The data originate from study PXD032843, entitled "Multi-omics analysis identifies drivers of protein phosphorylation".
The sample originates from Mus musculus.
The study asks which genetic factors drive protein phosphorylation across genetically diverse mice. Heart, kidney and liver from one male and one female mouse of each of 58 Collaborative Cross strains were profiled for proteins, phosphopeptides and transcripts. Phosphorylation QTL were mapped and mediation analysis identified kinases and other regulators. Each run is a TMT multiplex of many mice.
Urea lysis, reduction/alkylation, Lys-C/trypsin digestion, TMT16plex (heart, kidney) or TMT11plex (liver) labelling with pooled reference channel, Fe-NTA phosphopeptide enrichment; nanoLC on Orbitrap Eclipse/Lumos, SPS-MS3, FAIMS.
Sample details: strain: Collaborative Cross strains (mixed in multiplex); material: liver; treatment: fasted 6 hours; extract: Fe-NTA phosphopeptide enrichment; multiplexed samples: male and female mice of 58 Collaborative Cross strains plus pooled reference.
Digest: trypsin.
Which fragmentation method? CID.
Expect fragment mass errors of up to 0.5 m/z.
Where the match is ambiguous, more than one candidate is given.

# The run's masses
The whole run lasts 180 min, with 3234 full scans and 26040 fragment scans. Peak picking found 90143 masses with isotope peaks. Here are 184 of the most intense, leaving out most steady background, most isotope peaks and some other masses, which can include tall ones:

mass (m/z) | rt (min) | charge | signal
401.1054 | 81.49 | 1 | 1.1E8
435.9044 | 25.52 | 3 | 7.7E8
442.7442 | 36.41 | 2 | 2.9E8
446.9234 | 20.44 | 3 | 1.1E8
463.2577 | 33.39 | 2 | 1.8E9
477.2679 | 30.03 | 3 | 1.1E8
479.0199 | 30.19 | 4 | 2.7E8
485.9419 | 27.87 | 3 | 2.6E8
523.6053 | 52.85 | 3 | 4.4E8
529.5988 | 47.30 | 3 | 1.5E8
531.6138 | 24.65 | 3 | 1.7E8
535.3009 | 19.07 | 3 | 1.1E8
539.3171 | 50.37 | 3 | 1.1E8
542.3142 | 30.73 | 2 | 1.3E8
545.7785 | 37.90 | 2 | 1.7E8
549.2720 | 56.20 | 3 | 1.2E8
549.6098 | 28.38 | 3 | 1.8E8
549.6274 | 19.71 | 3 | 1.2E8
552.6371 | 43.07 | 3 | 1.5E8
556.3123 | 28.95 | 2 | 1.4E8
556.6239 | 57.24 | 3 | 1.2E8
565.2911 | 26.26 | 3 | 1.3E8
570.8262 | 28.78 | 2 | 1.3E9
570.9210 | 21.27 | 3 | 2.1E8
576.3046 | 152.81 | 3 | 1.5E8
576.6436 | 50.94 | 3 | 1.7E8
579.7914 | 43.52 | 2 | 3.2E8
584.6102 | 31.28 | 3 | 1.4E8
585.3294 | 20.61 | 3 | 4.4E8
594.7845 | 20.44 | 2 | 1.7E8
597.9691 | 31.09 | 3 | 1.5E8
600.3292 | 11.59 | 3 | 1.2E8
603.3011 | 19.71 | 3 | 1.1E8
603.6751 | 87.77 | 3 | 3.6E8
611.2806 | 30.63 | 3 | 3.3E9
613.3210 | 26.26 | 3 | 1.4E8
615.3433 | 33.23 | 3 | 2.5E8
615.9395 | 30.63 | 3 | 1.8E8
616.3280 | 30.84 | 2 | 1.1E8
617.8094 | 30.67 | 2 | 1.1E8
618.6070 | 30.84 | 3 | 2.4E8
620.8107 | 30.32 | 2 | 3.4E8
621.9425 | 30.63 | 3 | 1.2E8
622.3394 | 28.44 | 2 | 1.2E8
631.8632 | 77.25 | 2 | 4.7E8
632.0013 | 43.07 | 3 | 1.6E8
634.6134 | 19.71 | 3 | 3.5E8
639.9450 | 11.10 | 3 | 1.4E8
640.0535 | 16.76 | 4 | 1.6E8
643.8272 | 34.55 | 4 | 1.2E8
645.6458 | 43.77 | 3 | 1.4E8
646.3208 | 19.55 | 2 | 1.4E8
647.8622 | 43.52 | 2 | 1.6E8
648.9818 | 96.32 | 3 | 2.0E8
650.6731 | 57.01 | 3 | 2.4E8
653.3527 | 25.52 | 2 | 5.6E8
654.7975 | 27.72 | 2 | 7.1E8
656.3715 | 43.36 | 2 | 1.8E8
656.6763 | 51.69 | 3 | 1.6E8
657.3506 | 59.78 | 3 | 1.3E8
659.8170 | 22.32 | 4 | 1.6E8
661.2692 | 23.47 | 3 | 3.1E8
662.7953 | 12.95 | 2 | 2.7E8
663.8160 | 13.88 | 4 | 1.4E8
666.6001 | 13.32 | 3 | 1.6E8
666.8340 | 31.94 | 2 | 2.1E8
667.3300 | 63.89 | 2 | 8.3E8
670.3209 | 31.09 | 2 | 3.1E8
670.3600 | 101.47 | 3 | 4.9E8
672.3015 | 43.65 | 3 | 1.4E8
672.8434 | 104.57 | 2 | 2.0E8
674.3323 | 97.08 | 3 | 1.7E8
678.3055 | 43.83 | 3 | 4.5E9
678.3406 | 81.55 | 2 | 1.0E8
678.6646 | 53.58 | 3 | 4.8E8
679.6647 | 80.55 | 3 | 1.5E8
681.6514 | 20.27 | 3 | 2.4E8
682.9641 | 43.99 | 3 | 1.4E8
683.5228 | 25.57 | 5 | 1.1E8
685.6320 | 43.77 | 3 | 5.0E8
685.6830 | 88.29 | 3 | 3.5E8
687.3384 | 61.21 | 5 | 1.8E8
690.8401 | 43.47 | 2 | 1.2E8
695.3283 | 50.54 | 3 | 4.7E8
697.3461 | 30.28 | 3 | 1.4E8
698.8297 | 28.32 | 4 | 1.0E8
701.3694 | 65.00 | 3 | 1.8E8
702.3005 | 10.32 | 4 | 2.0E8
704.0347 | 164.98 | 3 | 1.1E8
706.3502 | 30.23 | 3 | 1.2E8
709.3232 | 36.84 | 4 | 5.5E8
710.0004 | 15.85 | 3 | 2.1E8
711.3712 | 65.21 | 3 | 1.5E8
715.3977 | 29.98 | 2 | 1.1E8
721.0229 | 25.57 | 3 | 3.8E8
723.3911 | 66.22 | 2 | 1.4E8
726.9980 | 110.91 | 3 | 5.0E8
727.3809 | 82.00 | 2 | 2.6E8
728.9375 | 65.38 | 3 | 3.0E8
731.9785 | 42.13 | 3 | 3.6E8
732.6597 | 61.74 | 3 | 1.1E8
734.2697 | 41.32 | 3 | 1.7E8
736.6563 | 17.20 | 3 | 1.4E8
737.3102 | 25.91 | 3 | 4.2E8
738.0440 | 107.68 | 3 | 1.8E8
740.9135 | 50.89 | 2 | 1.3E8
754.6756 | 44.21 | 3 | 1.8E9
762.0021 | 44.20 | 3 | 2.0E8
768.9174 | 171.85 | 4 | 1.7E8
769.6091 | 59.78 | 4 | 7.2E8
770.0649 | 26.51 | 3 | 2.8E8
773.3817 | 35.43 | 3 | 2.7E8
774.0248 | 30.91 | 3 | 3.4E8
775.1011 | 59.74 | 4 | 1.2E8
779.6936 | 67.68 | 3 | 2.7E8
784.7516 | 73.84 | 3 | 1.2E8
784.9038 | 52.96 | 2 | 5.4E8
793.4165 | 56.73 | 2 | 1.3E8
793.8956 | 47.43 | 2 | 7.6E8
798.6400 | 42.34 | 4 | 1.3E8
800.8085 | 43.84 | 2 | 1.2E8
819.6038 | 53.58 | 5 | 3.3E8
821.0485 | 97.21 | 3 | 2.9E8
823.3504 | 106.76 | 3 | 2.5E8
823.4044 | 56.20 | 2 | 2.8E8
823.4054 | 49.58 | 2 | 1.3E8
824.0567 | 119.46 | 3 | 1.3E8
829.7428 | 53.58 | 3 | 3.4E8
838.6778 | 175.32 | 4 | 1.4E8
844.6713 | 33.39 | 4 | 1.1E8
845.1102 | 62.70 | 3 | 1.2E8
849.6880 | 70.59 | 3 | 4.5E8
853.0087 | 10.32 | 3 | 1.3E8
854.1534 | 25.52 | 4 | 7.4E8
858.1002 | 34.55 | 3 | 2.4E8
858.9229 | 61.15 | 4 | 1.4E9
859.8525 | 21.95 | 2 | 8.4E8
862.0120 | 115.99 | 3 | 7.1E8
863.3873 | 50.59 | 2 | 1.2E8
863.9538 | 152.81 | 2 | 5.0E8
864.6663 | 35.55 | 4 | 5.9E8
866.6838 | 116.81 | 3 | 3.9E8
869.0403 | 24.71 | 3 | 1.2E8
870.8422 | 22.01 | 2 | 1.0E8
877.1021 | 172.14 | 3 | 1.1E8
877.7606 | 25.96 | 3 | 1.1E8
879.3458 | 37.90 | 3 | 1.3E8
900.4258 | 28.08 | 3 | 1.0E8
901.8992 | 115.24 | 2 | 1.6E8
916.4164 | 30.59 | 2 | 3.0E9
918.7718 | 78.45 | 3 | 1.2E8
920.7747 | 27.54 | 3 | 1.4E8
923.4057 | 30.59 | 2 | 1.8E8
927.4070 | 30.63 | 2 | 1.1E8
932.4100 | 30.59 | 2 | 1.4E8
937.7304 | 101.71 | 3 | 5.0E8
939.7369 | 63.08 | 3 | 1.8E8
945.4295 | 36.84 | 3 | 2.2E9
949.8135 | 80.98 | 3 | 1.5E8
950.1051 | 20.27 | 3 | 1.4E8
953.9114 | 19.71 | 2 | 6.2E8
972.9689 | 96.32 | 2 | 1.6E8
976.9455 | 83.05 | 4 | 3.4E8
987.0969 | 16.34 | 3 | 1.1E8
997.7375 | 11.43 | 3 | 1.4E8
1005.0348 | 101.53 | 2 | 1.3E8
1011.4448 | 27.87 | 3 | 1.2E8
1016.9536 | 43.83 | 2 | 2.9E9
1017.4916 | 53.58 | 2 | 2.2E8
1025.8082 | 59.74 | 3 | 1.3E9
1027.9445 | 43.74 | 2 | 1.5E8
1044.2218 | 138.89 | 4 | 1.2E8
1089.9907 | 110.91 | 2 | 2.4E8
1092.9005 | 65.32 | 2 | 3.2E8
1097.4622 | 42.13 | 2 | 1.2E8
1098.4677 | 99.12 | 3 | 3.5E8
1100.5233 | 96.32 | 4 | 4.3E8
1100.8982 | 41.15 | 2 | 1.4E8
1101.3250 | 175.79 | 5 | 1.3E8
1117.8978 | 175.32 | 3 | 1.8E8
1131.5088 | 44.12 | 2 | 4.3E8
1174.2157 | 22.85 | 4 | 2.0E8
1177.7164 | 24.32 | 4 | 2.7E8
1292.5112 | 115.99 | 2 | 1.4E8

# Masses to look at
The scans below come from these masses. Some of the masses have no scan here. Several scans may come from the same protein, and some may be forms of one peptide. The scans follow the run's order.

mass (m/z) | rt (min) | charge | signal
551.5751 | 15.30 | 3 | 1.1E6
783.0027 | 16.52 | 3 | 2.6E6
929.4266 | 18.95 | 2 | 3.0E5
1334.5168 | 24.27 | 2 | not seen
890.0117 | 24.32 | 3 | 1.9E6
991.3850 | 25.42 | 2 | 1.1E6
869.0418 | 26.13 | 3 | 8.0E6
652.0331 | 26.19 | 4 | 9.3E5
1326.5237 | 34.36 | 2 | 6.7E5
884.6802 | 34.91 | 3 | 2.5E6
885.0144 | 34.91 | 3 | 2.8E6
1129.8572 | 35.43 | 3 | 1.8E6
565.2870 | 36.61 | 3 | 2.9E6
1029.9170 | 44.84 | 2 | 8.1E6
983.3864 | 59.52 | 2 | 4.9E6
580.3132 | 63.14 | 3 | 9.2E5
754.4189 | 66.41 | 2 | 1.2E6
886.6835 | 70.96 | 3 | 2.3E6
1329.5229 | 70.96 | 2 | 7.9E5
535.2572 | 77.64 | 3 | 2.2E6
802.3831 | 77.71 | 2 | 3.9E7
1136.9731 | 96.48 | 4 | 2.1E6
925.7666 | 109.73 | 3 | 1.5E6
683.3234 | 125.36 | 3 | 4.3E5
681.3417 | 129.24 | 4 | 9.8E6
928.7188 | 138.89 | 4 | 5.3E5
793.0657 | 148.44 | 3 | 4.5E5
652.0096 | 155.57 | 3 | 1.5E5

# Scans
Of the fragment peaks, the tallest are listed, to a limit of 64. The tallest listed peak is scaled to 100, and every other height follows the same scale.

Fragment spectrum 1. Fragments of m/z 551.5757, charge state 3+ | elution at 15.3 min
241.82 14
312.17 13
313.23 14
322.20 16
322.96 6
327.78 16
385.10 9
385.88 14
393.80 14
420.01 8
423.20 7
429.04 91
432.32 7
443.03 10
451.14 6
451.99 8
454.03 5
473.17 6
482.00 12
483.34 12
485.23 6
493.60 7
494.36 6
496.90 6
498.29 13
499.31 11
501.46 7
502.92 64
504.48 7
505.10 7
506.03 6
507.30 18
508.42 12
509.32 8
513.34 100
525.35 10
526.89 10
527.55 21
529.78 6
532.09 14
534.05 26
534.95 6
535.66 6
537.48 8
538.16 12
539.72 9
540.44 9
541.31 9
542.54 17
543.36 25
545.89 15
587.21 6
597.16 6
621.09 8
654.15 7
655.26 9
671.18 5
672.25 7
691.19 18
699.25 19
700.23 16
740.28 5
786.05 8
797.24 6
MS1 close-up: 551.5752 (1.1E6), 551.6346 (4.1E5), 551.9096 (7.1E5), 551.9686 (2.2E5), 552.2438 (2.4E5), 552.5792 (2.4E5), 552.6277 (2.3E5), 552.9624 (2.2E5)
Peak labels:
m/z 312.17: y2
m/z 241.82: y4^2
m/z 597.16: y5
m/z 327.78: y6^2
m/z 432.32: b2
m/z 393.80: b6-H3PO4^2
m/z 537.48: b9-H3PO4^2
m/z 443.03: y8^2 or b6^2
m/z 545.89: p-H2O^3
Suggested sequence: (+229.16)-SDGS(+79.97)LDDGDGIHR
How sure: 75%
Lower-ranked matches: (+229.16)-S(+79.97)DGSLDDGDGIHR, 20%
The fragments leave the site open.
Protein: Serine incorporator 1 (Serinc1, Q9QZI8)

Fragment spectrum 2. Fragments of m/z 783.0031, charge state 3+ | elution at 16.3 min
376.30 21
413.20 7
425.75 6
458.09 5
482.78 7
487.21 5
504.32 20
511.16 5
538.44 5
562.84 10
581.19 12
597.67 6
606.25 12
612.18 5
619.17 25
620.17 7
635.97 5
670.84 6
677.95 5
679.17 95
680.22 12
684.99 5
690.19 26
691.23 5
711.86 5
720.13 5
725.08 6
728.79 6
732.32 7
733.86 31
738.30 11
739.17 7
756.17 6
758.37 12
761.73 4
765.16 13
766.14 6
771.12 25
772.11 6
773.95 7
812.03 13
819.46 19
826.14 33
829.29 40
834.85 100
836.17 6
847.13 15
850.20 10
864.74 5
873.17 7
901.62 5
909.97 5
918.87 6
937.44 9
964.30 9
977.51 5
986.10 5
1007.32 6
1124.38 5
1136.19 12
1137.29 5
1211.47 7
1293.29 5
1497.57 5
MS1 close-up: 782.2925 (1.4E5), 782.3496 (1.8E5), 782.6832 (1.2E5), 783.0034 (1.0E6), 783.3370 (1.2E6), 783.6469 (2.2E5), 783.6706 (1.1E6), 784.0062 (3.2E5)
Peak labels:
m/z 376.30: y1
m/z 619.17: y3
m/z 690.19: y4
m/z 850.20: y5
m/z 425.75: y5^2
m/z 964.30: y6
m/z 1124.38: y7
m/z 1211.47: y8
m/z 606.25: y8^2
m/z 670.84: y9^2
m/z 834.85: y12^2
m/z 918.87: y14^2
m/z 511.16: b3
m/z 679.17: b5
m/z 847.13: b7
m/z 1007.32: b8
m/z 1136.19: b9
m/z 612.18: b10^2
m/z 1497.57: b12
m/z 829.29: b13^2
m/z 864.74: b14^2
m/z 986.10: b16^2
m/z 487.21: y2-NH3
m/z 413.20: b3-H3PO4
m/z 581.19: b5-H3PO4
m/z 758.37: b6-H2O
m/z 873.17: b15-H3PO4^2
m/z 937.44: b16-H3PO4^2
m/z 504.32: b8^2 or y2
m/z 562.84: y7^2 or b10-H3PO4^2
m/z 826.14: y12-H2O^2 or y12-NH3^2
m/z 620.17: y3 isotope
m/z 680.22: b5 isotope
m/z 691.23: y4 isotope
m/z 1137.29: b9 isotope
Suggested sequence: (+229.16)-GGS(+79.97)PAPAC(+57.02)ESC(+57.02)NC(+57.02)ADQK(+229.16)
How sure: 99%
Protein: 2-(3-amino-3-carboxypropyl)histidine synthase subunit 1 (Dph1, Q5NCQ5)

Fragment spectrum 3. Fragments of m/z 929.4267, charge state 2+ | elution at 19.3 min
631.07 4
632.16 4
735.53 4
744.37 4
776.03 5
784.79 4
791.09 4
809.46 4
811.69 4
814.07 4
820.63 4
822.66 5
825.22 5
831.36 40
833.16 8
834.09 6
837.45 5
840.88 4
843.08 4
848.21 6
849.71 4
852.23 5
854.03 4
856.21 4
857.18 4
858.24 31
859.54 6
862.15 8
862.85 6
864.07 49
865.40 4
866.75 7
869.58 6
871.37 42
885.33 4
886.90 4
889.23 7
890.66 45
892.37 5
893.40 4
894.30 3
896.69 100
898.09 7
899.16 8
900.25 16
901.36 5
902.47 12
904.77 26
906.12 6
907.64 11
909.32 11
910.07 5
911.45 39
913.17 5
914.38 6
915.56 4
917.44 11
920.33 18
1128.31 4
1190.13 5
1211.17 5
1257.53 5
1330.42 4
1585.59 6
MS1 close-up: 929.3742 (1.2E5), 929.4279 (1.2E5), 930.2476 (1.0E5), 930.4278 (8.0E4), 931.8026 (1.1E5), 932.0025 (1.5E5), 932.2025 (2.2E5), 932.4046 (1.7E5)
Peak labels:
m/z 632.16: y5
m/z 858.24: y7
m/z 744.37: y6-NH3
m/z 902.47: b7-H3PO4
m/z 1257.53: b10-H3PO4
m/z 1585.59: b13-H3PO4
m/z 920.33: p-H2O^2
Suggested sequence: (+229.16)-TVSTS(+79.97)SQPEENVDR
How sure: 25%
Lower-ranked matches: (+229.16)-TVS(+79.97)TSSQPEENVDR, 25%; (+229.16)-TVSTSS(+79.97)QPEENVDR, 15%; (+229.16)-TVST(+79.97)SSQPEENVDR, 15%; another sequence or form, 20%
The fragments leave the site open.
Protein: Tyrosine-protein kinase ABL2 (Abl2, Q4JIM5)

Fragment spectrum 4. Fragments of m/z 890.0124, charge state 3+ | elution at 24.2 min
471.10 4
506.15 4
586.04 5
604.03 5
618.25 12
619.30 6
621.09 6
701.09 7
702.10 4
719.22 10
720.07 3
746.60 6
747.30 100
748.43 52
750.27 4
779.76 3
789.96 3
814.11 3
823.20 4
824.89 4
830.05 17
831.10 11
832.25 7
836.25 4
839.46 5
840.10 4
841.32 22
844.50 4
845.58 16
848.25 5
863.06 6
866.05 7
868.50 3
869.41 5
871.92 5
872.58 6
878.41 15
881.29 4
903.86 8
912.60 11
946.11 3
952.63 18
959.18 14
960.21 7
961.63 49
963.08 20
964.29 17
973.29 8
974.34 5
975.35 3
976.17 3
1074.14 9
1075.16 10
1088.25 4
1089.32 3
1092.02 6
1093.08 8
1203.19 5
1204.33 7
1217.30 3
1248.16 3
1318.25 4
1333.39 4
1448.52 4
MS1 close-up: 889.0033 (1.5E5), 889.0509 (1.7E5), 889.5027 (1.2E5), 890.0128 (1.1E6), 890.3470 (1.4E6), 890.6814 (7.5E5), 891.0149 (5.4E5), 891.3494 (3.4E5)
Peak labels:
m/z 604.03: y4
m/z 719.22: y5
m/z 963.08: y7
m/z 961.63: y15^2
m/z 618.25: b4
m/z 747.30: b5
m/z 973.29: b7
m/z 506.15: y4-H3PO4
m/z 586.04: y4-H2O
m/z 621.09: y5-H3PO4
m/z 701.09: y5-H2O
m/z 750.27: y6-H3PO4
m/z 830.05: y6-H2O
m/z 1075.16: y8-NH3
m/z 903.86: y14-H2O^2
m/z 912.60: y14^2 or y15-H3PO4^2
m/z 952.63: y15-H2O^2 or y15-NH3^2
m/z 619.30: b4 isotope
m/z 720.07: y5 isotope
m/z 748.43: b5 isotope
m/z 831.10: y6-H2O isotope
m/z 974.34: b7 isotope
Suggested sequence: (+229.16)-SSTLEPEDEDDEEDEDTM(+15.99)T(+79.97)R
How sure: 65%
Lower-ranked matches: (+229.16)-SSTLEPEDEDDEEDEDT(+79.97)M(+15.99)TR, 35%
The fragments leave the site open.
Protein: Protein eva-1 homolog B (Eva1b, Q8K2Y3)

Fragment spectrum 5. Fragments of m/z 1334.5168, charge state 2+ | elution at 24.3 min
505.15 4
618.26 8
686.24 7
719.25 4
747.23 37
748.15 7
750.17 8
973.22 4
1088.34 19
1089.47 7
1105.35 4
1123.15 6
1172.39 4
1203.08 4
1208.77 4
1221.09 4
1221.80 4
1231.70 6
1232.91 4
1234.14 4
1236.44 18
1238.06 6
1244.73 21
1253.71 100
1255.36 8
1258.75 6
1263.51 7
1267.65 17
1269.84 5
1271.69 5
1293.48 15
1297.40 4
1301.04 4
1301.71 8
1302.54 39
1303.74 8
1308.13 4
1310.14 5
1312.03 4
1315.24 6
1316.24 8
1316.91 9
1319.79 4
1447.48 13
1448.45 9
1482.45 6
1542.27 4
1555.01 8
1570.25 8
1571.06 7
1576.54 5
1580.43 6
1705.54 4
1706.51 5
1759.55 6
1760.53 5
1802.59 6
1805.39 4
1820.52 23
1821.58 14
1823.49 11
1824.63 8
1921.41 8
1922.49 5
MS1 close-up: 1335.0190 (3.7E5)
Peak labels:
m/z 1580.43: y12
m/z 1921.41: y15
m/z 505.15: b3
m/z 618.26: b4
m/z 747.23: b5
m/z 973.22: b7
m/z 1088.34: b8
m/z 1447.48: b11
m/z 1576.54: b12
m/z 1705.54: b13
m/z 1820.52: b14
m/z 750.17: y6-H3PO4
m/z 1123.15: y9-H3PO4
m/z 1482.45: y12-H3PO4
m/z 1823.49: y15-H3PO4
m/z 1802.59: b14-H2O
m/z 719.25: a5
m/z 748.15: b5 isotope
m/z 1089.47: b8 isotope
m/z 1448.45: b11 isotope
m/z 1706.51: b13 isotope
m/z 1821.58: b14 isotope
m/z 1824.63: y15-H3PO4 isotope
m/z 1922.49: y15 isotope
Suggested sequence: (+229.16)-SSTLEPEDEDDEEDEDTM(+15.99)T(+79.97)R
How sure: 70%
Lower-ranked matches: (+229.16)-SSTLEPEDEDDEEDEDT(+79.97)M(+15.99)TR, 30%
The fragments leave the site open.
Protein: Protein eva-1 homolog B (Eva1b, Q8K2Y3)

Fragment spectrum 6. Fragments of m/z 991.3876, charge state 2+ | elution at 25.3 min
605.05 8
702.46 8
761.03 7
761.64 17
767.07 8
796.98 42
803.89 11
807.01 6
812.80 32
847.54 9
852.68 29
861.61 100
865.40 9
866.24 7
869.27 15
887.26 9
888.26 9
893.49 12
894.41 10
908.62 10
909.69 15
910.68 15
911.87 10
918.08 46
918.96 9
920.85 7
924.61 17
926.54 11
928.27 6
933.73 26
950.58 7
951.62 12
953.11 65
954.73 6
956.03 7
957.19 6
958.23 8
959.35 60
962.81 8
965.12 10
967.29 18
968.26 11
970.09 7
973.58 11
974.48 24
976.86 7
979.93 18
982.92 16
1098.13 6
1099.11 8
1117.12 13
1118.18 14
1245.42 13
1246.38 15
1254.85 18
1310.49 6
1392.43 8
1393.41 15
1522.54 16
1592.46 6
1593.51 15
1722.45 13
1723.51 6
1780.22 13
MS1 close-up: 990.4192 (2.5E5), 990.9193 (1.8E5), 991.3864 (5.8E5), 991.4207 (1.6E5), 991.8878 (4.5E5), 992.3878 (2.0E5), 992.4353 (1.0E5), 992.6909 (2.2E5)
Peak labels:
m/z 865.40: y7
m/z 605.05: b3
m/z 887.26: b5
m/z 1245.42: b8
m/z 1392.43: b9
m/z 1592.46: b11
m/z 869.27: b5-H2O
Suggested sequence: (+229.16)-SQC(+57.02)S(+79.97)DTEQM(+15.99)EAELE
How sure: 75%
Lower-ranked matches: (+229.16)-S(+79.97)QC(+57.02)SDTEQM(+15.99)EAELE, 5%; (+229.16)-SQC(+57.02)SDT(+79.97)EQM(+15.99)EAELE, 5%
The fragments leave the site open.
Protein: Monoacylglycerol lipase ABHD2 (Abhd2, Q9QXM0)

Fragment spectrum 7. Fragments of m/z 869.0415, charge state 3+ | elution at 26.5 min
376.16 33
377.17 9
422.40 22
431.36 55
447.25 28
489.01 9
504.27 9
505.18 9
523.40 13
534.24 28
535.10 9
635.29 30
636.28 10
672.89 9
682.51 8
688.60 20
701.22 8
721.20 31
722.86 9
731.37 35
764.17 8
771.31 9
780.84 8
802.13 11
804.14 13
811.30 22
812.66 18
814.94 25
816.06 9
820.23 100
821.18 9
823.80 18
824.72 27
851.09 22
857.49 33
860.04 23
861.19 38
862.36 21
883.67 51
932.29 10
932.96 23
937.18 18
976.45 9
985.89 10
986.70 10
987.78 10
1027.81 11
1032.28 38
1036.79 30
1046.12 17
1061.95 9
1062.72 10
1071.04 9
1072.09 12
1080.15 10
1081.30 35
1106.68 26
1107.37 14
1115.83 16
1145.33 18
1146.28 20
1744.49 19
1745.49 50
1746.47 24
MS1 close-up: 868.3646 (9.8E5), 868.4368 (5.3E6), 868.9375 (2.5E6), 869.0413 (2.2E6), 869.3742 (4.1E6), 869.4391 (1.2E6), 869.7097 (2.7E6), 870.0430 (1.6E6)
Peak labels:
m/z 376.16: y1
m/z 447.25: y2
m/z 534.24: y3
m/z 635.29: y4
m/z 764.17: y5
m/z 861.19: y6
m/z 431.36: y6^2
m/z 976.45: y7
m/z 1745.49: y14
m/z 1145.33: b9
m/z 1744.49: b14
m/z 985.89: b16^2
m/z 1036.79: b17^2
m/z 1080.15: b18^2
m/z 722.86: b12-H3PO4^2
m/z 823.80: b14-H3PO4^2
m/z 1071.04: b18-H2O^2
m/z 377.17: y1 isotope
m/z 535.10: y3 isotope
m/z 636.28: y4 isotope
m/z 862.36: y6 isotope
m/z 1746.47: y14 isotope
Suggested sequence: (+229.16)-AGEEDEGEVDS(+79.97)DSDPETSAK(+229.16)
How sure: 90%
Lower-ranked matches: (+229.16)-AGEEDEGEVDSDS(+79.97)DPETSAK(+229.16), 5%
The fragments leave the site open.
Protein: Neuroblastoma amplified sequence (Nbas, E9Q411)

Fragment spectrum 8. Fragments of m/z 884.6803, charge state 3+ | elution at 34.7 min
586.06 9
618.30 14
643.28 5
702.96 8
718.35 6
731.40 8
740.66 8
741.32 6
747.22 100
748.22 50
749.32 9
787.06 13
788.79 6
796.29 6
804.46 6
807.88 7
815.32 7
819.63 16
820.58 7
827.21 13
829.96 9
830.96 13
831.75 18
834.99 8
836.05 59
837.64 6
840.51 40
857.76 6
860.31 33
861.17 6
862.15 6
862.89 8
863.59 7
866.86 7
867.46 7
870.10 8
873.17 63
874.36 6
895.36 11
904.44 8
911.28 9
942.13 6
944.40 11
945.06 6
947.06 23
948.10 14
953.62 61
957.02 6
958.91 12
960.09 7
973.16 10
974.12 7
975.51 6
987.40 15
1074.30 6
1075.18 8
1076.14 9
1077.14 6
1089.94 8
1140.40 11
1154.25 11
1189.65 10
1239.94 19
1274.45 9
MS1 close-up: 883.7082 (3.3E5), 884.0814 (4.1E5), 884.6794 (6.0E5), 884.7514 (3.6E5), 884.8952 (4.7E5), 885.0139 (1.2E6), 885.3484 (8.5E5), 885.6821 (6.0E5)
Peak labels:
m/z 702.96: y5
m/z 947.06: y7
m/z 1076.14: y8
m/z 718.35: y11^2
m/z 840.51: y13^2
m/z 953.62: y15^2
m/z 618.30: b4
m/z 747.22: b5
m/z 973.16: b7
m/z 788.79: b12^2
m/z 904.44: y15-H3PO4^2 or y14^2
m/z 748.22: b5 isotope
m/z 948.10: y7 isotope
m/z 974.12: b7 isotope
m/z 1077.14: y8 isotope
Suggested sequence: (+229.16)-SSTLEPEDEDDEEDEDT(+79.97)MTR
How sure: 55%
Lower-ranked matches: (+229.16)-SSTLEPEDEDDEEDEDTMT(+79.97)R, 30%
The fragments leave the site open.
Protein: Protein eva-1 homolog B (Eva1b, Q8K2Y3)

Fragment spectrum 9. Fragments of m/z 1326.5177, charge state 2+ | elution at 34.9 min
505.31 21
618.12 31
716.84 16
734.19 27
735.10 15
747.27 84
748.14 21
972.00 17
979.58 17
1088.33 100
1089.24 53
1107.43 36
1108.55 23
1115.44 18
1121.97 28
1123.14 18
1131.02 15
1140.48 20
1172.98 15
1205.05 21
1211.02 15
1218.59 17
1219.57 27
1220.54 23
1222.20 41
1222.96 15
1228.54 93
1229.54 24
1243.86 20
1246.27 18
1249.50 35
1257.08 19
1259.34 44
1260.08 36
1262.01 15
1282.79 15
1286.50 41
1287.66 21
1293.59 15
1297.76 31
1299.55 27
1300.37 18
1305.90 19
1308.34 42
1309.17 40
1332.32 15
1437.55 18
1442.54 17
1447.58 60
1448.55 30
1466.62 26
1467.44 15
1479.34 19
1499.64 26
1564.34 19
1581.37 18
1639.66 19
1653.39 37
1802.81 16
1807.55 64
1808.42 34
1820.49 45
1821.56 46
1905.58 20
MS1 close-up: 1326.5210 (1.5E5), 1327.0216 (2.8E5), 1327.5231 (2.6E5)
Peak labels:
m/z 1205.05: y9
m/z 1564.34: y12
m/z 1808.42: y14
m/z 1905.58: y15
m/z 505.31: b3
m/z 618.12: b4
m/z 747.27: b5
m/z 1088.33: b8
m/z 1332.32: b10
m/z 1447.58: b11
m/z 1820.49: b14
m/z 734.19: y6-H3PO4
m/z 1107.43: y9-H3PO4
m/z 1222.20: y10-H3PO4
m/z 1581.37: y13-H3PO4
m/z 1807.55: y15-H3PO4
m/z 735.10: y6-H3PO4 isotope
m/z 748.14: b5 isotope
m/z 1089.24: b8 isotope
m/z 1108.55: y9-H3PO4 isotope
m/z 1448.55: b11 isotope
m/z 1821.56: b14 isotope
Suggested sequence: (+229.16)-SSTLEPEDEDDEEDEDT(+79.97)MTR
How sure: 60%
Lower-ranked matches: (+229.16)-SSTLEPEDEDDEEDEDTMT(+79.97)R, 30%
The fragments leave the site open.
Protein: Protein eva-1 homolog B (Eva1b, Q8K2Y3)

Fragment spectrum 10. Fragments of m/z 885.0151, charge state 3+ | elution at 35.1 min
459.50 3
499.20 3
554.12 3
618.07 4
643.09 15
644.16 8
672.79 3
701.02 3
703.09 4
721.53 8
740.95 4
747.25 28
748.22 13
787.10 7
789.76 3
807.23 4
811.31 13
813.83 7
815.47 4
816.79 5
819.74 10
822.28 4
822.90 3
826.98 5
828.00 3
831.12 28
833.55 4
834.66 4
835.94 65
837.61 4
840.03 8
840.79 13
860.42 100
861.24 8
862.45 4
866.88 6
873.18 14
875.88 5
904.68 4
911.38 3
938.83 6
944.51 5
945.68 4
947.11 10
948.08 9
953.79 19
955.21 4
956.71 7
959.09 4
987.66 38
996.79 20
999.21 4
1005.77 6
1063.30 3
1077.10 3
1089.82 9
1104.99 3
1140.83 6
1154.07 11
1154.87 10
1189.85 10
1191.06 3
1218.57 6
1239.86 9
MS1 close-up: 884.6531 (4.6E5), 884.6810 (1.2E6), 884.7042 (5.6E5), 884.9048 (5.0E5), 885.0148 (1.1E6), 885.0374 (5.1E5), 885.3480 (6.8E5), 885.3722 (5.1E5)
Peak labels:
m/z 947.11: y7
m/z 840.03: y13^2
m/z 953.79: y15^2
m/z 747.25: b5
m/z 1239.86: b19^2
m/z 748.22: b5 isotope
Suggested sequence: (+229.16)-SSTLEPEDEDDEEDEDT(+79.97)MTR isolated at M+1
How sure: 30%
Lower-ranked matches: (+229.16)-SSTLEPEDEDDEEDEDTMT(+79.97)R isolated at M+1, 20%; another sequence or form, 50%
The fragments leave the site open.
Protein: Protein eva-1 homolog B (Eva1b, Q8K2Y3), if the peptide is right

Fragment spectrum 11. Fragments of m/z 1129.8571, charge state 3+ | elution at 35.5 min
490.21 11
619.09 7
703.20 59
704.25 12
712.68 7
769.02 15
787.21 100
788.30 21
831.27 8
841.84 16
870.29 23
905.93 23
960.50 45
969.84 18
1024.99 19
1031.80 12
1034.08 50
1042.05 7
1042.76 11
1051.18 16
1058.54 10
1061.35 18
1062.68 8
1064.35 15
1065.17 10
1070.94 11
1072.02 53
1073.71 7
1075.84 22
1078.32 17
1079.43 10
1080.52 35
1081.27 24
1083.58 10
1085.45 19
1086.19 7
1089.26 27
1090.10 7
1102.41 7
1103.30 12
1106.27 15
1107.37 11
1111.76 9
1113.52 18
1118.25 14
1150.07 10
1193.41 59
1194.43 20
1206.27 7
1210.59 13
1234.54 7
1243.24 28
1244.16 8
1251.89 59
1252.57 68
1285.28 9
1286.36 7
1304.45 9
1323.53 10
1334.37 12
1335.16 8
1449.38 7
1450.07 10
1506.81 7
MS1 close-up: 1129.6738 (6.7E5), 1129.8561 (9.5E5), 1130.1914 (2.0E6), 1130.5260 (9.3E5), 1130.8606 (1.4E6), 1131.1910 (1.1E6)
Peak labels:
m/z 490.21: y2
m/z 619.09: y3
m/z 787.21: y5
m/z 1193.41: y8
m/z 1150.07: y17^2
m/z 703.20: b4
m/z 831.27: b5
m/z 960.50: b6
m/z 1323.53: b9
m/z 712.68: b10^2
m/z 841.84: b12^2
m/z 905.93: b13^2
m/z 969.84: b14^2
m/z 1034.08: b15^2
m/z 1210.59: b18^2
m/z 1506.81: b23^2
m/z 870.29: y6-H3PO4
m/z 1078.32: y7-H2O
m/z 1304.45: y9-NH3
m/z 1024.99: b15-H2O^2
m/z 1252.57: b19-H3PO4^2
m/z 1061.35: a7
m/z 1450.07: y22^2 or b22^2
m/z 704.25: b4 isotope
m/z 788.30: y5 isotope
m/z 1079.43: y7-H2O isotope
m/z 1194.43: y8 isotope
Suggested sequence: (+229.16)-MQVDQEEPHTEEQQQQPQT(+79.97)PAENK(+229.16)
How sure: 99%
Protein: Heat shock 70 kDa protein 4 (Hspa4, Q61316)

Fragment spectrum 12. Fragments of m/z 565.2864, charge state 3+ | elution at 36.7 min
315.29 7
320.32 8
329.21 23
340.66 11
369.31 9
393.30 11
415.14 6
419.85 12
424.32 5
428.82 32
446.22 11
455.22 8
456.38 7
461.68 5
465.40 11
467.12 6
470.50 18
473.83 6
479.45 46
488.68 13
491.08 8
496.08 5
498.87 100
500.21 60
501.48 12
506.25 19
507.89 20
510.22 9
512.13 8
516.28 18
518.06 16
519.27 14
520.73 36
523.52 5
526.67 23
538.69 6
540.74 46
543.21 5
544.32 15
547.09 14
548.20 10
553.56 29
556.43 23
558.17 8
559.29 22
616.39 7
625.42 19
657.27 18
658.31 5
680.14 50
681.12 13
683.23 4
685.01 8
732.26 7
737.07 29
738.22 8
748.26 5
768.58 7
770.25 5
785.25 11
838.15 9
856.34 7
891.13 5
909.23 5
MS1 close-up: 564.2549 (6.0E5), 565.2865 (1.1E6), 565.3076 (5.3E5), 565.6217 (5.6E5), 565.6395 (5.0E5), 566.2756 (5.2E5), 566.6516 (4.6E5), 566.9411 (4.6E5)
Peak labels:
m/z 329.21: y3
m/z 496.08: y4
m/z 680.14: y6
m/z 340.66: y6^2
m/z 737.07: y7
m/z 369.31: y7^2
m/z 838.15: y8
m/z 419.85: y8^2
m/z 909.23: y9
m/z 455.22: y9^2
m/z 558.17: b3
m/z 657.27: b4
m/z 785.25: b5
m/z 856.34: b6
m/z 428.82: b6^2
m/z 479.45: b7^2
m/z 507.89: b8^2
m/z 556.43: b9^2
m/z 498.87: b8-H2O^2
m/z 315.29: a1
m/z 559.29: p-H2O^3
m/z 658.31: b4 isotope
m/z 681.12: y6 isotope
m/z 738.22: y7 isotope
Suggested sequence: (+229.16)-LQSVQATGPSS(+79.97)PGR
How sure: 90%
Lower-ranked matches: (+229.16)-LQSVQATGPS(+79.97)SPGR, 5%
The fragments leave the site open.
Protein: Mutated in colorectal cancers (Mcc, E9PWI3)

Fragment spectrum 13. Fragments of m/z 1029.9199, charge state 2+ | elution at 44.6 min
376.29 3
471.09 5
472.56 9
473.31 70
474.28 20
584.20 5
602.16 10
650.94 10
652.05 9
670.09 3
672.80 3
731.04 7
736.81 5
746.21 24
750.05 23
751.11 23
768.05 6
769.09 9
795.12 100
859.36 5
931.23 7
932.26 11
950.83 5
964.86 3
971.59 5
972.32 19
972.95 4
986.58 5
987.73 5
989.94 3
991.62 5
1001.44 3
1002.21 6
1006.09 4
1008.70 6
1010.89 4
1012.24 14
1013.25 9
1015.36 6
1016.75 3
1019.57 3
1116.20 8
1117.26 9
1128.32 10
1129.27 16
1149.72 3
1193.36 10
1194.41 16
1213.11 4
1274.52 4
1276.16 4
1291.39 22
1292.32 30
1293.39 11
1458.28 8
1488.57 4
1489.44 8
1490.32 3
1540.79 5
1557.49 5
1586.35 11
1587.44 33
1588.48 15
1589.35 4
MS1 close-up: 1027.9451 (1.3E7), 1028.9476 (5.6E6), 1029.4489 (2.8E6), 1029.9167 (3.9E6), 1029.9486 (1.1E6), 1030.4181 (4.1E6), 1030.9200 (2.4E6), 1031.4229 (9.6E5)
Peak labels: none
Suggested sequence: no confident match

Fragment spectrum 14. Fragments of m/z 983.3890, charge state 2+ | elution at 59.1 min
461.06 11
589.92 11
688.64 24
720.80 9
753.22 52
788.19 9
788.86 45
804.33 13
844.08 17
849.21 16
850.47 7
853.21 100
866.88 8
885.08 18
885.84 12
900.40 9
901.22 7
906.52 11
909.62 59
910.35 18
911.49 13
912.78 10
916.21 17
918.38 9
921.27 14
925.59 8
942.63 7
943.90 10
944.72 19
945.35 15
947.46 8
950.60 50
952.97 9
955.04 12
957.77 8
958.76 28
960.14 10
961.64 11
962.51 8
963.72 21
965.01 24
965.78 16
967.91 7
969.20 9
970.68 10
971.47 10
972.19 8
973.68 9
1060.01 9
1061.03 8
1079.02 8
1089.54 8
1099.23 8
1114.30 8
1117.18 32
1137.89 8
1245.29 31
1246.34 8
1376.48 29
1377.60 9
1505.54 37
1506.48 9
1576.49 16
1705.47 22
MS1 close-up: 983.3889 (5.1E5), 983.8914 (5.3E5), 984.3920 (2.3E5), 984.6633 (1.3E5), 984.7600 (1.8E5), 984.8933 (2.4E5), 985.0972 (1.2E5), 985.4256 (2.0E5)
Peak labels:
m/z 461.06: y4
m/z 849.21: y7
m/z 1117.18: b7
m/z 1245.29: b8
m/z 1376.48: b9
m/z 1505.54: b10
m/z 1576.49: b11
m/z 1705.47: b12
m/z 1099.23: b7-H2O
m/z 960.14: a6
m/z 1246.34: b8 isotope
m/z 1377.60: b9 isotope
m/z 1506.48: b10 isotope
Suggested sequence: (+229.16)-SQC(+57.02)S(+79.97)DTEQMEAELE
How sure: 75%
Lower-ranked matches: (+229.16)-S(+79.97)QC(+57.02)SDTEQMEAELE, 20%
The fragments leave the site open.
Protein: Monoacylglycerol lipase ABHD2 (Abhd2, Q9QXM0)

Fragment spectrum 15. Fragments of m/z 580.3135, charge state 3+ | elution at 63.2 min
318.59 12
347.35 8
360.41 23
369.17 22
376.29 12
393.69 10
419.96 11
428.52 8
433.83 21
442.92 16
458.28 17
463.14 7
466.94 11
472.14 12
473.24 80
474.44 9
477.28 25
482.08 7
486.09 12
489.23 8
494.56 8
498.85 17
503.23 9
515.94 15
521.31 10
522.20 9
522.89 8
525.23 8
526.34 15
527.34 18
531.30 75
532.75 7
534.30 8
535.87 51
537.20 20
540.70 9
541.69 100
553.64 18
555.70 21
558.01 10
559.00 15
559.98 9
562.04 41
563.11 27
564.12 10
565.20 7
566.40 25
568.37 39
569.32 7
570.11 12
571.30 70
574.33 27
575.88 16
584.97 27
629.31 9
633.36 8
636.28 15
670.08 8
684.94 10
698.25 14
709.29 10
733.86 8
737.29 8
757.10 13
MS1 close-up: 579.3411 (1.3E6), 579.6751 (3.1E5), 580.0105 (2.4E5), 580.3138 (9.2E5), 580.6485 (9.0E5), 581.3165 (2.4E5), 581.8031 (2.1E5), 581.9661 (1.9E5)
Peak labels:
m/z 376.29: y1
m/z 473.24: y2
m/z 428.52: y5^2
m/z 636.28: b4
m/z 737.29: b5
m/z 442.92: b6^2
m/z 584.97: b9-H3PO4^2
m/z 633.36: b10-H3PO4^2
m/z 474.44: y2 isotope
Suggested sequence: (+229.16)-GVLHTFSQS(+79.97)PK(+229.16)
How sure: 55%
Lower-ranked matches: (+229.16)-GVLHTFS(+79.97)QSPK(+229.16), 40%
The fragments leave the site open.
Protein: Transcriptional repressor p66 alpha (Gatad2a, Q8CHY6)

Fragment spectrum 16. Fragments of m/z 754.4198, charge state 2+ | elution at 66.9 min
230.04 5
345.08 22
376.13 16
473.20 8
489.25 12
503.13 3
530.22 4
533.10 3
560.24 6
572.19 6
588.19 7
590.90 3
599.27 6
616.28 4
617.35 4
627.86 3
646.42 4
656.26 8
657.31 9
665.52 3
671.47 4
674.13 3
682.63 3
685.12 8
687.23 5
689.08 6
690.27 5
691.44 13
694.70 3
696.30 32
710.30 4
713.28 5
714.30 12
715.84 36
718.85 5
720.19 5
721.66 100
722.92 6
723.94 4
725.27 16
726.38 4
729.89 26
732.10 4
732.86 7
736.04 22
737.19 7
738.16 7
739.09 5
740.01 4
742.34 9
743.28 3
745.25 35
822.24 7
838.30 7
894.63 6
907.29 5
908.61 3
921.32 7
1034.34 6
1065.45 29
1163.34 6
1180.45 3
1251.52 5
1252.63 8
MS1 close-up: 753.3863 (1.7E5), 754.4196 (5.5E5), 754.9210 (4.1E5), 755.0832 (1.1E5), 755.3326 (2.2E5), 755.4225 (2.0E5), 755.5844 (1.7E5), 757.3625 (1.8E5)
Peak labels:
m/z 376.13: y1
m/z 489.25: y2
m/z 822.24: b5-H3PO4
m/z 921.32: b6-H3PO4
m/z 745.25: p-H2O^2
Suggested sequence: (+229.16)-YVNS(+79.97)FVLK(+229.16)
How sure: 45%
Lower-ranked matches: (+229.16)-DELSGMK(+229.16)NR, 25%; another sequence or form, 30%
Protein: Kelch-like protein 13 (Klhl13, Q80TF4), if the peptide is right

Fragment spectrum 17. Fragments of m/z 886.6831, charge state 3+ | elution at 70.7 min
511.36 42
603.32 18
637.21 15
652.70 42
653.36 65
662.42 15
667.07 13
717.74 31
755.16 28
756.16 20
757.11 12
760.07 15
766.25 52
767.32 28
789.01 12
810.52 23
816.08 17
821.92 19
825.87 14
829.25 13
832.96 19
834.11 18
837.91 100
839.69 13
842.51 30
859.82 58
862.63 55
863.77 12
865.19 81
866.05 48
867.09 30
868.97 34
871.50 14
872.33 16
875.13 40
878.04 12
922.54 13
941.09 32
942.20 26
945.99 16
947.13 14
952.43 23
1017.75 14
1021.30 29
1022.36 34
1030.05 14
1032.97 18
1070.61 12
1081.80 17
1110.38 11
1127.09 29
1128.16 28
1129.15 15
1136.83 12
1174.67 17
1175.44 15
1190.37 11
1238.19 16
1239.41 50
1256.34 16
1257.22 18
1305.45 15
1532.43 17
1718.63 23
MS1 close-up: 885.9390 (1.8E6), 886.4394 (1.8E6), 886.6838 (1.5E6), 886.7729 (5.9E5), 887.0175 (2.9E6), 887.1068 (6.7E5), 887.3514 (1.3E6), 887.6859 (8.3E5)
Peak labels:
m/z 755.16: y6
m/z 941.09: y8
m/z 1127.09: y10
m/z 1256.34: y11
m/z 637.21: b3
m/z 865.19: b5
m/z 1021.30: b7
m/z 859.82: b13^2
m/z 952.43: b15^2
m/z 1081.80: b17^2
m/z 1174.67: b19^2
m/z 1239.41: b20^2
m/z 652.70: b10-H3PO4^2
m/z 717.74: b11-H3PO4^2
m/z 810.52: b13-H3PO4^2
m/z 766.25: b4 or b11^2
m/z 866.05: b5 isotope
Suggested sequence: (+229.16)-DYEEVGVDS(+79.97)VEGEGEEEGEEY
How sure: 99%
Protein: Tubulin alpha-1B chain (Tuba1b, P05213) (or a close relative)

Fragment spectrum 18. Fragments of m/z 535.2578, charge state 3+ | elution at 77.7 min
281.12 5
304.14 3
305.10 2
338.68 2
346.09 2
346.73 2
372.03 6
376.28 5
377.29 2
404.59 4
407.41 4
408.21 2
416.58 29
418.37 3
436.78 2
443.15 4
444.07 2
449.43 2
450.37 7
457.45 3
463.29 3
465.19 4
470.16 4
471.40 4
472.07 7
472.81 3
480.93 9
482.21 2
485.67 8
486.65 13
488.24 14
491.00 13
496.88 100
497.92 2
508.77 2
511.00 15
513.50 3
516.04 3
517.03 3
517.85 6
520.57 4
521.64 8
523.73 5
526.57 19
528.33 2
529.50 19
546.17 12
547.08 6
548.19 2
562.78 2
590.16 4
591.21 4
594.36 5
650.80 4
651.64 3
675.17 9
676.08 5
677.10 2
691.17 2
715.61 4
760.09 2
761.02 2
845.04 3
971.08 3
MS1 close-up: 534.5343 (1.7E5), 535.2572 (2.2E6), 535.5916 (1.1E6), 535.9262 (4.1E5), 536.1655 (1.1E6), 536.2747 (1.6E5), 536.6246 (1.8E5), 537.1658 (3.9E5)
Peak labels:
m/z 304.14: y2
m/z 546.17: y4
m/z 675.17: y5
m/z 443.15: b2
m/z 416.58: b6-H3PO4^2
m/z 480.93: b7-H3PO4^2
Suggested sequence: (+229.16)-NVFTS(+79.97)AEELER
How sure: 90%
Protein: Protein eva-1 homolog B (Eva1b, Q8K2Y3) (or a close relative)

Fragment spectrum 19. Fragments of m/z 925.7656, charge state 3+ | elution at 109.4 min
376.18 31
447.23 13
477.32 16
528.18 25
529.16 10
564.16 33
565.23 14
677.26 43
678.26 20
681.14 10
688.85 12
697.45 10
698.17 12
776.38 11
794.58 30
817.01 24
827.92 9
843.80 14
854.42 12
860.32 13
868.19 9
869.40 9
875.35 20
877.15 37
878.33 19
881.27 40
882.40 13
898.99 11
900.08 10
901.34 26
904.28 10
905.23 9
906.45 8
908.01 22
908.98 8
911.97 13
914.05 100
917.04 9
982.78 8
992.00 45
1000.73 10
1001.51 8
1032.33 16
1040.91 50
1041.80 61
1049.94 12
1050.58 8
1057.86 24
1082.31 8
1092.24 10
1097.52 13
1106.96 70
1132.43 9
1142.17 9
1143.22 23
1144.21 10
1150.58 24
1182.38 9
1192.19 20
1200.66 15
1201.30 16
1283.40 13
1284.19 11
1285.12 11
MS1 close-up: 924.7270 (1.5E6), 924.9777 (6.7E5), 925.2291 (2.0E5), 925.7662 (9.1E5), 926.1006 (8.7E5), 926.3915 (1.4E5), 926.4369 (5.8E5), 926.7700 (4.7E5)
Peak labels:
m/z 376.18: y1
m/z 477.32: y2
m/z 564.16: y3
m/z 677.26: y4
m/z 776.38: y5
m/z 877.15: y6
m/z 698.17: y11^2
m/z 817.01: y13^2
m/z 881.27: y14^2
m/z 982.78: y16^2
m/z 1143.22: b9
m/z 1049.94: b18^2
m/z 1106.96: b19^2
m/z 1200.66: b21^2
m/z 1182.38: b10-H2O
m/z 1283.40: b11-H3PO4
m/z 1040.91: b18-H2O^2
m/z 1097.52: b19-H2O^2
m/z 1000.73: b18-H3PO4^2 or b17^2
m/z 565.23: y3 isotope
m/z 678.26: y4 isotope
m/z 878.33: y6 isotope
m/z 1144.21: b9 isotope
Suggested sequence: (+229.16)-AASADS(+79.97)TTEGT(+79.97)PTDGFTVLSTK(+229.16)
How sure: 25%
Lower-ranked matches: (+229.16)-AAS(+79.97)ADSTTEGT(+79.97)PTDGFTVLSTK(+229.16), 20%; (+229.16)-AAS(+79.97)ADS(+79.97)TTEGTPTDGFTVLSTK(+229.16), 15%; (+229.16)-AASADST(+79.97)TEGT(+79.97)PTDGFTVLSTK(+229.16), 5%; another sequence or form, 35%
The fragments leave the site open.
Protein: Core histone macro-H2A.1 (Macroh2a1, Q9QZQ8), if the peptide is right

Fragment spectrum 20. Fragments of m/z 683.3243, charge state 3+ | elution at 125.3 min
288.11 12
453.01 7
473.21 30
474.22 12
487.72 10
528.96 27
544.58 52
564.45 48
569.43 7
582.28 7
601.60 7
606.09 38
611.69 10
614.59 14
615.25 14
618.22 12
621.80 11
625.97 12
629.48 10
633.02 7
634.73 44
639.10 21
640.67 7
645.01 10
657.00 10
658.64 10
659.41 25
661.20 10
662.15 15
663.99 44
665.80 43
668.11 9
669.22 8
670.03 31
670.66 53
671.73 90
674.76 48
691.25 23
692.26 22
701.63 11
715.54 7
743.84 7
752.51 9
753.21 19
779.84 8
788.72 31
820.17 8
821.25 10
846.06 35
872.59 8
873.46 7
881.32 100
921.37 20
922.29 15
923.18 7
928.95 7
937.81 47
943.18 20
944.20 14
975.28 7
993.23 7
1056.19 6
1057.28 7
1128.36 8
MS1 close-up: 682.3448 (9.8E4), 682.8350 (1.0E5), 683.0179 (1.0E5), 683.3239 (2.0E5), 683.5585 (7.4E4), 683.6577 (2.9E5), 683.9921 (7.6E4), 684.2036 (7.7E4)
Peak labels:
m/z 288.11: y2
m/z 473.21: y4
m/z 691.25: y6
m/z 820.17: y7
m/z 921.37: y8
m/z 618.22: y11^2
m/z 661.20: y12^2
m/z 943.18: b6
m/z 1056.19: b7
m/z 564.45: b8^2
m/z 614.59: b9^2
m/z 788.72: b12^2
m/z 881.32: b14^2
m/z 937.81: b15^2
m/z 743.84: b11-H2O^2
m/z 753.21: b11^2 or y14-H3PO4^2
m/z 474.22: y4 isotope
m/z 922.29: y8 isotope
m/z 944.20: b6 isotope
Suggested sequence: (+229.16)-TNS(+79.97)DSELATEFANAIR
How sure: 50%
Lower-ranked matches: (+229.16)-TNSDS(+79.97)ELATEFANAIR, 40%; (+229.16)-T(+79.97)NSDSELATEFANAIR, 10%
The fragments leave the site open.
Protein: Mutated in colorectal cancers (Mcc, E9PWI3)

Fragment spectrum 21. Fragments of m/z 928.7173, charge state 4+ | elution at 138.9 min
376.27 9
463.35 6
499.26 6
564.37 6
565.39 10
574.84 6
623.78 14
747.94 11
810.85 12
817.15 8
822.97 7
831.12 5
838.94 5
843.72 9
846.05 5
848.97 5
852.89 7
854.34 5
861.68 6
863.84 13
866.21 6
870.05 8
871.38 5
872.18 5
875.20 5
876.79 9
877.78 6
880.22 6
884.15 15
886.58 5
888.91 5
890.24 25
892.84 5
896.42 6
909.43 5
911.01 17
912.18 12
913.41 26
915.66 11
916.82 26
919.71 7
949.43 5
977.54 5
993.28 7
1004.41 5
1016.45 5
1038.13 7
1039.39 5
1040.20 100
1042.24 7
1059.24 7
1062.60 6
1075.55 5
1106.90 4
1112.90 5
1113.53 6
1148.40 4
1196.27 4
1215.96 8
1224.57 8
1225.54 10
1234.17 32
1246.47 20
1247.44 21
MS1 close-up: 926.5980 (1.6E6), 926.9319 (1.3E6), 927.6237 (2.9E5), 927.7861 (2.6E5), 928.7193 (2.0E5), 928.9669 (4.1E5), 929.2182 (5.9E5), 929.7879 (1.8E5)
Peak labels:
m/z 376.27: y1
m/z 463.35: y2
m/z 564.37: y3
m/z 896.42: y7
m/z 876.79: y17^2
m/z 499.26: b3
m/z 1246.47: b10
m/z 1224.57: y25-H2O^2
Suggested sequence: (+229.16)-VGLPS(+79.97)PSSLVPGGSSQLSGNGNSATTGPSGSTTSK(+229.16)
How sure: 45%
Lower-ranked matches: (+229.16)-VGLPSPS(+79.97)SLVPGGSSQLSGNGNSATTGPSGSTTSK(+229.16), 5%; (+229.16)-VGLPSPSS(+79.97)LVPGGSSQLSGNGNSATTGPSGSTTSK(+229.16), 5%; another sequence or form, 45%
The fragments leave the site open.
Protein: Integrator complex subunit 12 (Ints12, Q9D168), if the peptide is right

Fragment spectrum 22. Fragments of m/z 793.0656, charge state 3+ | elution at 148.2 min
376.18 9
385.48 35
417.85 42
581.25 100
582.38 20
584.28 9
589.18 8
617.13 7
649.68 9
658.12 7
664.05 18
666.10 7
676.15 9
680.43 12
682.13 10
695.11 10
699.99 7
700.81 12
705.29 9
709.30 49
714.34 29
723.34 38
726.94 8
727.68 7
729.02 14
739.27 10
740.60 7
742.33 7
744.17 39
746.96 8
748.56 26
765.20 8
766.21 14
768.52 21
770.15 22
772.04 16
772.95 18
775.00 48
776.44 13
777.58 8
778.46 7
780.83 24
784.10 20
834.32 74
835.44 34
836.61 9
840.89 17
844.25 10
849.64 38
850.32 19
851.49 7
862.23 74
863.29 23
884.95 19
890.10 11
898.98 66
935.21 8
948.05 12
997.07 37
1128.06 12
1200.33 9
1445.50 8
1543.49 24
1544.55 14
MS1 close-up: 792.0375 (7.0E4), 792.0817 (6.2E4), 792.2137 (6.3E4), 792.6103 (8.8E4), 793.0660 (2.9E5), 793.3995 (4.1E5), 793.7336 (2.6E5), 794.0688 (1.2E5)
Peak labels:
m/z 581.25: y5
m/z 680.43: y6
m/z 834.32: y8
m/z 417.85: y8^2
m/z 666.10: y13^2
m/z 589.18: b3
m/z 676.15: b4
m/z 862.23: b5
m/z 664.05: b10^2
m/z 1543.49: b12
m/z 898.98: b15^2
m/z 997.07: b17^2
m/z 617.13: y13-H3PO4^2
m/z 700.81: y14-H2O^2
m/z 935.21: y18-H2O^2
m/z 844.25: b5-H2O
m/z 1445.50: b12-H3PO4
m/z 723.34: b12-H3PO4^2
m/z 850.32: b15-H3PO4^2
m/z 948.05: b17-H3PO4^2
m/z 772.04: b13-H3PO4^2 or b12^2
m/z 582.38: y5 isotope
m/z 835.44: y8 isotope
m/z 863.29: b5 isotope
m/z 1544.55: b12 isotope
Suggested sequence: (+229.16)-PYVSWPSS(+79.97)GGSEPGVPVPLR
How sure: 40%
Lower-ranked matches: (+229.16)-PYVSWPS(+79.97)SGGSEPGVPVPLR, 25%; (+229.16)-PYVSWPSSGGS(+79.97)EPGVPVPLR, 25%
The fragments leave the site open.
Protein: Serine/threonine-protein kinase MRCK beta (Cdc42bpb, Q7TT50)

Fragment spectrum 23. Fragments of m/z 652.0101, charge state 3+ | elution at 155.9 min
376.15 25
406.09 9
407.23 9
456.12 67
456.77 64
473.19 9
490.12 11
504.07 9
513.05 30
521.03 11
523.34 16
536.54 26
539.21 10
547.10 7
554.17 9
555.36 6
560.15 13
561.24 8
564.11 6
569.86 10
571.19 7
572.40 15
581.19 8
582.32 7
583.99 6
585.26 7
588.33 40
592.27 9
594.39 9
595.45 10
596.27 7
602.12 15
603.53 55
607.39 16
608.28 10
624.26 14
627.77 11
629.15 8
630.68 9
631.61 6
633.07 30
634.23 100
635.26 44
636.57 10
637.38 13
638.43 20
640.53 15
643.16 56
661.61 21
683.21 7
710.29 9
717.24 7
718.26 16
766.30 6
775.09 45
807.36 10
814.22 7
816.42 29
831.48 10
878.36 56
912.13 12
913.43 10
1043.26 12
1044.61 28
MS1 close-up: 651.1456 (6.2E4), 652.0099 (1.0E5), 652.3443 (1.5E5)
Peak labels:
m/z 376.15: y1
m/z 513.05: y7^2
m/z 661.61: y10^2
m/z 718.26: y11^2
m/z 775.09: y12^2
m/z 406.09: b3
m/z 710.29: y4-NH3
m/z 564.11: y9-H3PO4^2
m/z 831.48: b7 or y13^2
m/z 913.43: y14^2 or b8-NH3
Suggested sequence: (+42.01)-SYINLPTVLPSS(+79.97)PSK(+229.16)
How sure: 75%
Lower-ranked matches: (+42.01)-SYINLPTVLPS(+79.97)SPSK(+229.16), 20%
The fragments leave the site open.
Protein: Thymidine kinase, cytosolic (Tk1, P04184)

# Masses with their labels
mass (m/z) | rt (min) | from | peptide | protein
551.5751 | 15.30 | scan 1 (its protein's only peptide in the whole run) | (+229.16)-SDGS(+79.97)LDDGDGIHR (site uncertain) | Serinc1 (rests on one peptide)
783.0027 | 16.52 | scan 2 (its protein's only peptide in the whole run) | (+229.16)-GGS(+79.97)PAPAC(+57.02)ESC(+57.02)NC(+57.02)ADQK(+229.16) | Dph1 (rests on one peptide)
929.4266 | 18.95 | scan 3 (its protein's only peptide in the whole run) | (+229.16)-TVSTS(+79.97)SQPEENVDR (site uncertain) | Abl2 (rests on one peptide)
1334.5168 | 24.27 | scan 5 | (+229.16)-SSTLEPEDEDDEEDEDTM(+15.99)T(+79.97)R (site uncertain) | Eva1b
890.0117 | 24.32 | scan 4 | (+229.16)-SSTLEPEDEDDEEDEDTM(+15.99)T(+79.97)R (site uncertain) | Eva1b
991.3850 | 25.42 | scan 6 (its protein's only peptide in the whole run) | (+229.16)-SQC(+57.02)S(+79.97)DTEQM(+15.99)EAELE (site uncertain) | Abhd2 (rests on one peptide)
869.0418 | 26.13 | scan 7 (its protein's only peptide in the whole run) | (+229.16)-AGEEDEGEVDS(+79.97)DSDPETSAK(+229.16) (site uncertain) | Nbas (rests on one peptide)
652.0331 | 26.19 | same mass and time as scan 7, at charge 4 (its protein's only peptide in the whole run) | (+229.16)-AGEEDEGEVDS(+79.97)DSDPETSAK(+229.16) (site uncertain) | Nbas (rests on one peptide)
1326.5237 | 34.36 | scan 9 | (+229.16)-SSTLEPEDEDDEEDEDT(+79.97)MTR (site uncertain) | Eva1b
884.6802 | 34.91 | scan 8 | (+229.16)-SSTLEPEDEDDEEDEDT(+79.97)MTR (site uncertain) | Eva1b
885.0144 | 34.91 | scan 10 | (+229.16)-SSTLEPEDEDDEEDEDT(+79.97)MTR isolated at M+1 (only a guess) | Eva1b, if the peptide is right
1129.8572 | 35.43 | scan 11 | (+229.16)-MQVDQEEPHTEEQQQQPQT(+79.97)PAENK(+229.16) | Hspa4
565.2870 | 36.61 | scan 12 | (+229.16)-LQSVQATGPSS(+79.97)PGR (site uncertain) | Mcc
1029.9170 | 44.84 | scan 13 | unknown | -
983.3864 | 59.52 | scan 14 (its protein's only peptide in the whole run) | (+229.16)-SQC(+57.02)S(+79.97)DTEQMEAELE (site uncertain) | Abhd2 (rests on one peptide)
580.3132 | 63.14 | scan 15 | (+229.16)-GVLHTFSQS(+79.97)PK(+229.16) (site uncertain) | Gatad2a
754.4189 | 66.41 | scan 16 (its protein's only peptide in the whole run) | (+229.16)-YVNS(+79.97)FVLK(+229.16) (only a guess) | Klhl13, if the peptide is right (rests on one peptide)
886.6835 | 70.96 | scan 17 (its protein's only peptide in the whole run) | (+229.16)-DYEEVGVDS(+79.97)VEGEGEEEGEEY | Tuba1b (or a close relative) (rests on one peptide)
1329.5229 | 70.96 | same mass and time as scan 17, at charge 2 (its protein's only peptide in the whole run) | (+229.16)-DYEEVGVDS(+79.97)VEGEGEEEGEEY | Tuba1b (or a close relative) (rests on one peptide)
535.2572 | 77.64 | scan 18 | (+229.16)-NVFTS(+79.97)AEELER | Eva1b (or a close relative)
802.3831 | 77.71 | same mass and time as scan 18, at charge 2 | (+229.16)-NVFTS(+79.97)AEELER | Eva1b (or a close relative)
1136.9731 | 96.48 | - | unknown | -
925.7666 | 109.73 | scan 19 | (+229.16)-AASADS(+79.97)TTEGT(+79.97)PTDGFTVLSTK(+229.16) (only a guess) | Macroh2a1, if the peptide is right
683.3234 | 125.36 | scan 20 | (+229.16)-TNS(+79.97)DSELATEFANAIR (site uncertain) | Mcc
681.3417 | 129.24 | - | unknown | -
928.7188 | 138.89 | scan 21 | (+229.16)-VGLPS(+79.97)PSSLVPGGSSQLSGNGNSATTGPSGSTTSK(+229.16) (only a guess) | Ints12, if the peptide is right
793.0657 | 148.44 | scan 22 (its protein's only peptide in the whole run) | (+229.16)-PYVSWPSS(+79.97)GGSEPGVPVPLR (site uncertain) | Cdc42bpb (rests on one peptide)
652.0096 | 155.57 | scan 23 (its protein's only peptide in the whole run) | (+42.01)-SYINLPTVLPSS(+79.97)PSK(+229.16) (site uncertain) | Tk1 (rests on one peptide)

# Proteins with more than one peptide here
- Scans 4, 5, 8, 9 and 18: 2 peptides of Protein eva-1 homolog B (Eva1b, Q8K2Y3). These scans cover residues 70-89 and 112-122 of its 164 residues. 1 of the peptides could also come from a close relative. Scan 10 may belong here too.
- Scans 12 and 20: 2 peptides of Mutated in colorectal cancers (Mcc, E9PWI3). These scans cover residues 459-472 and 887-902 of its 1003 residues.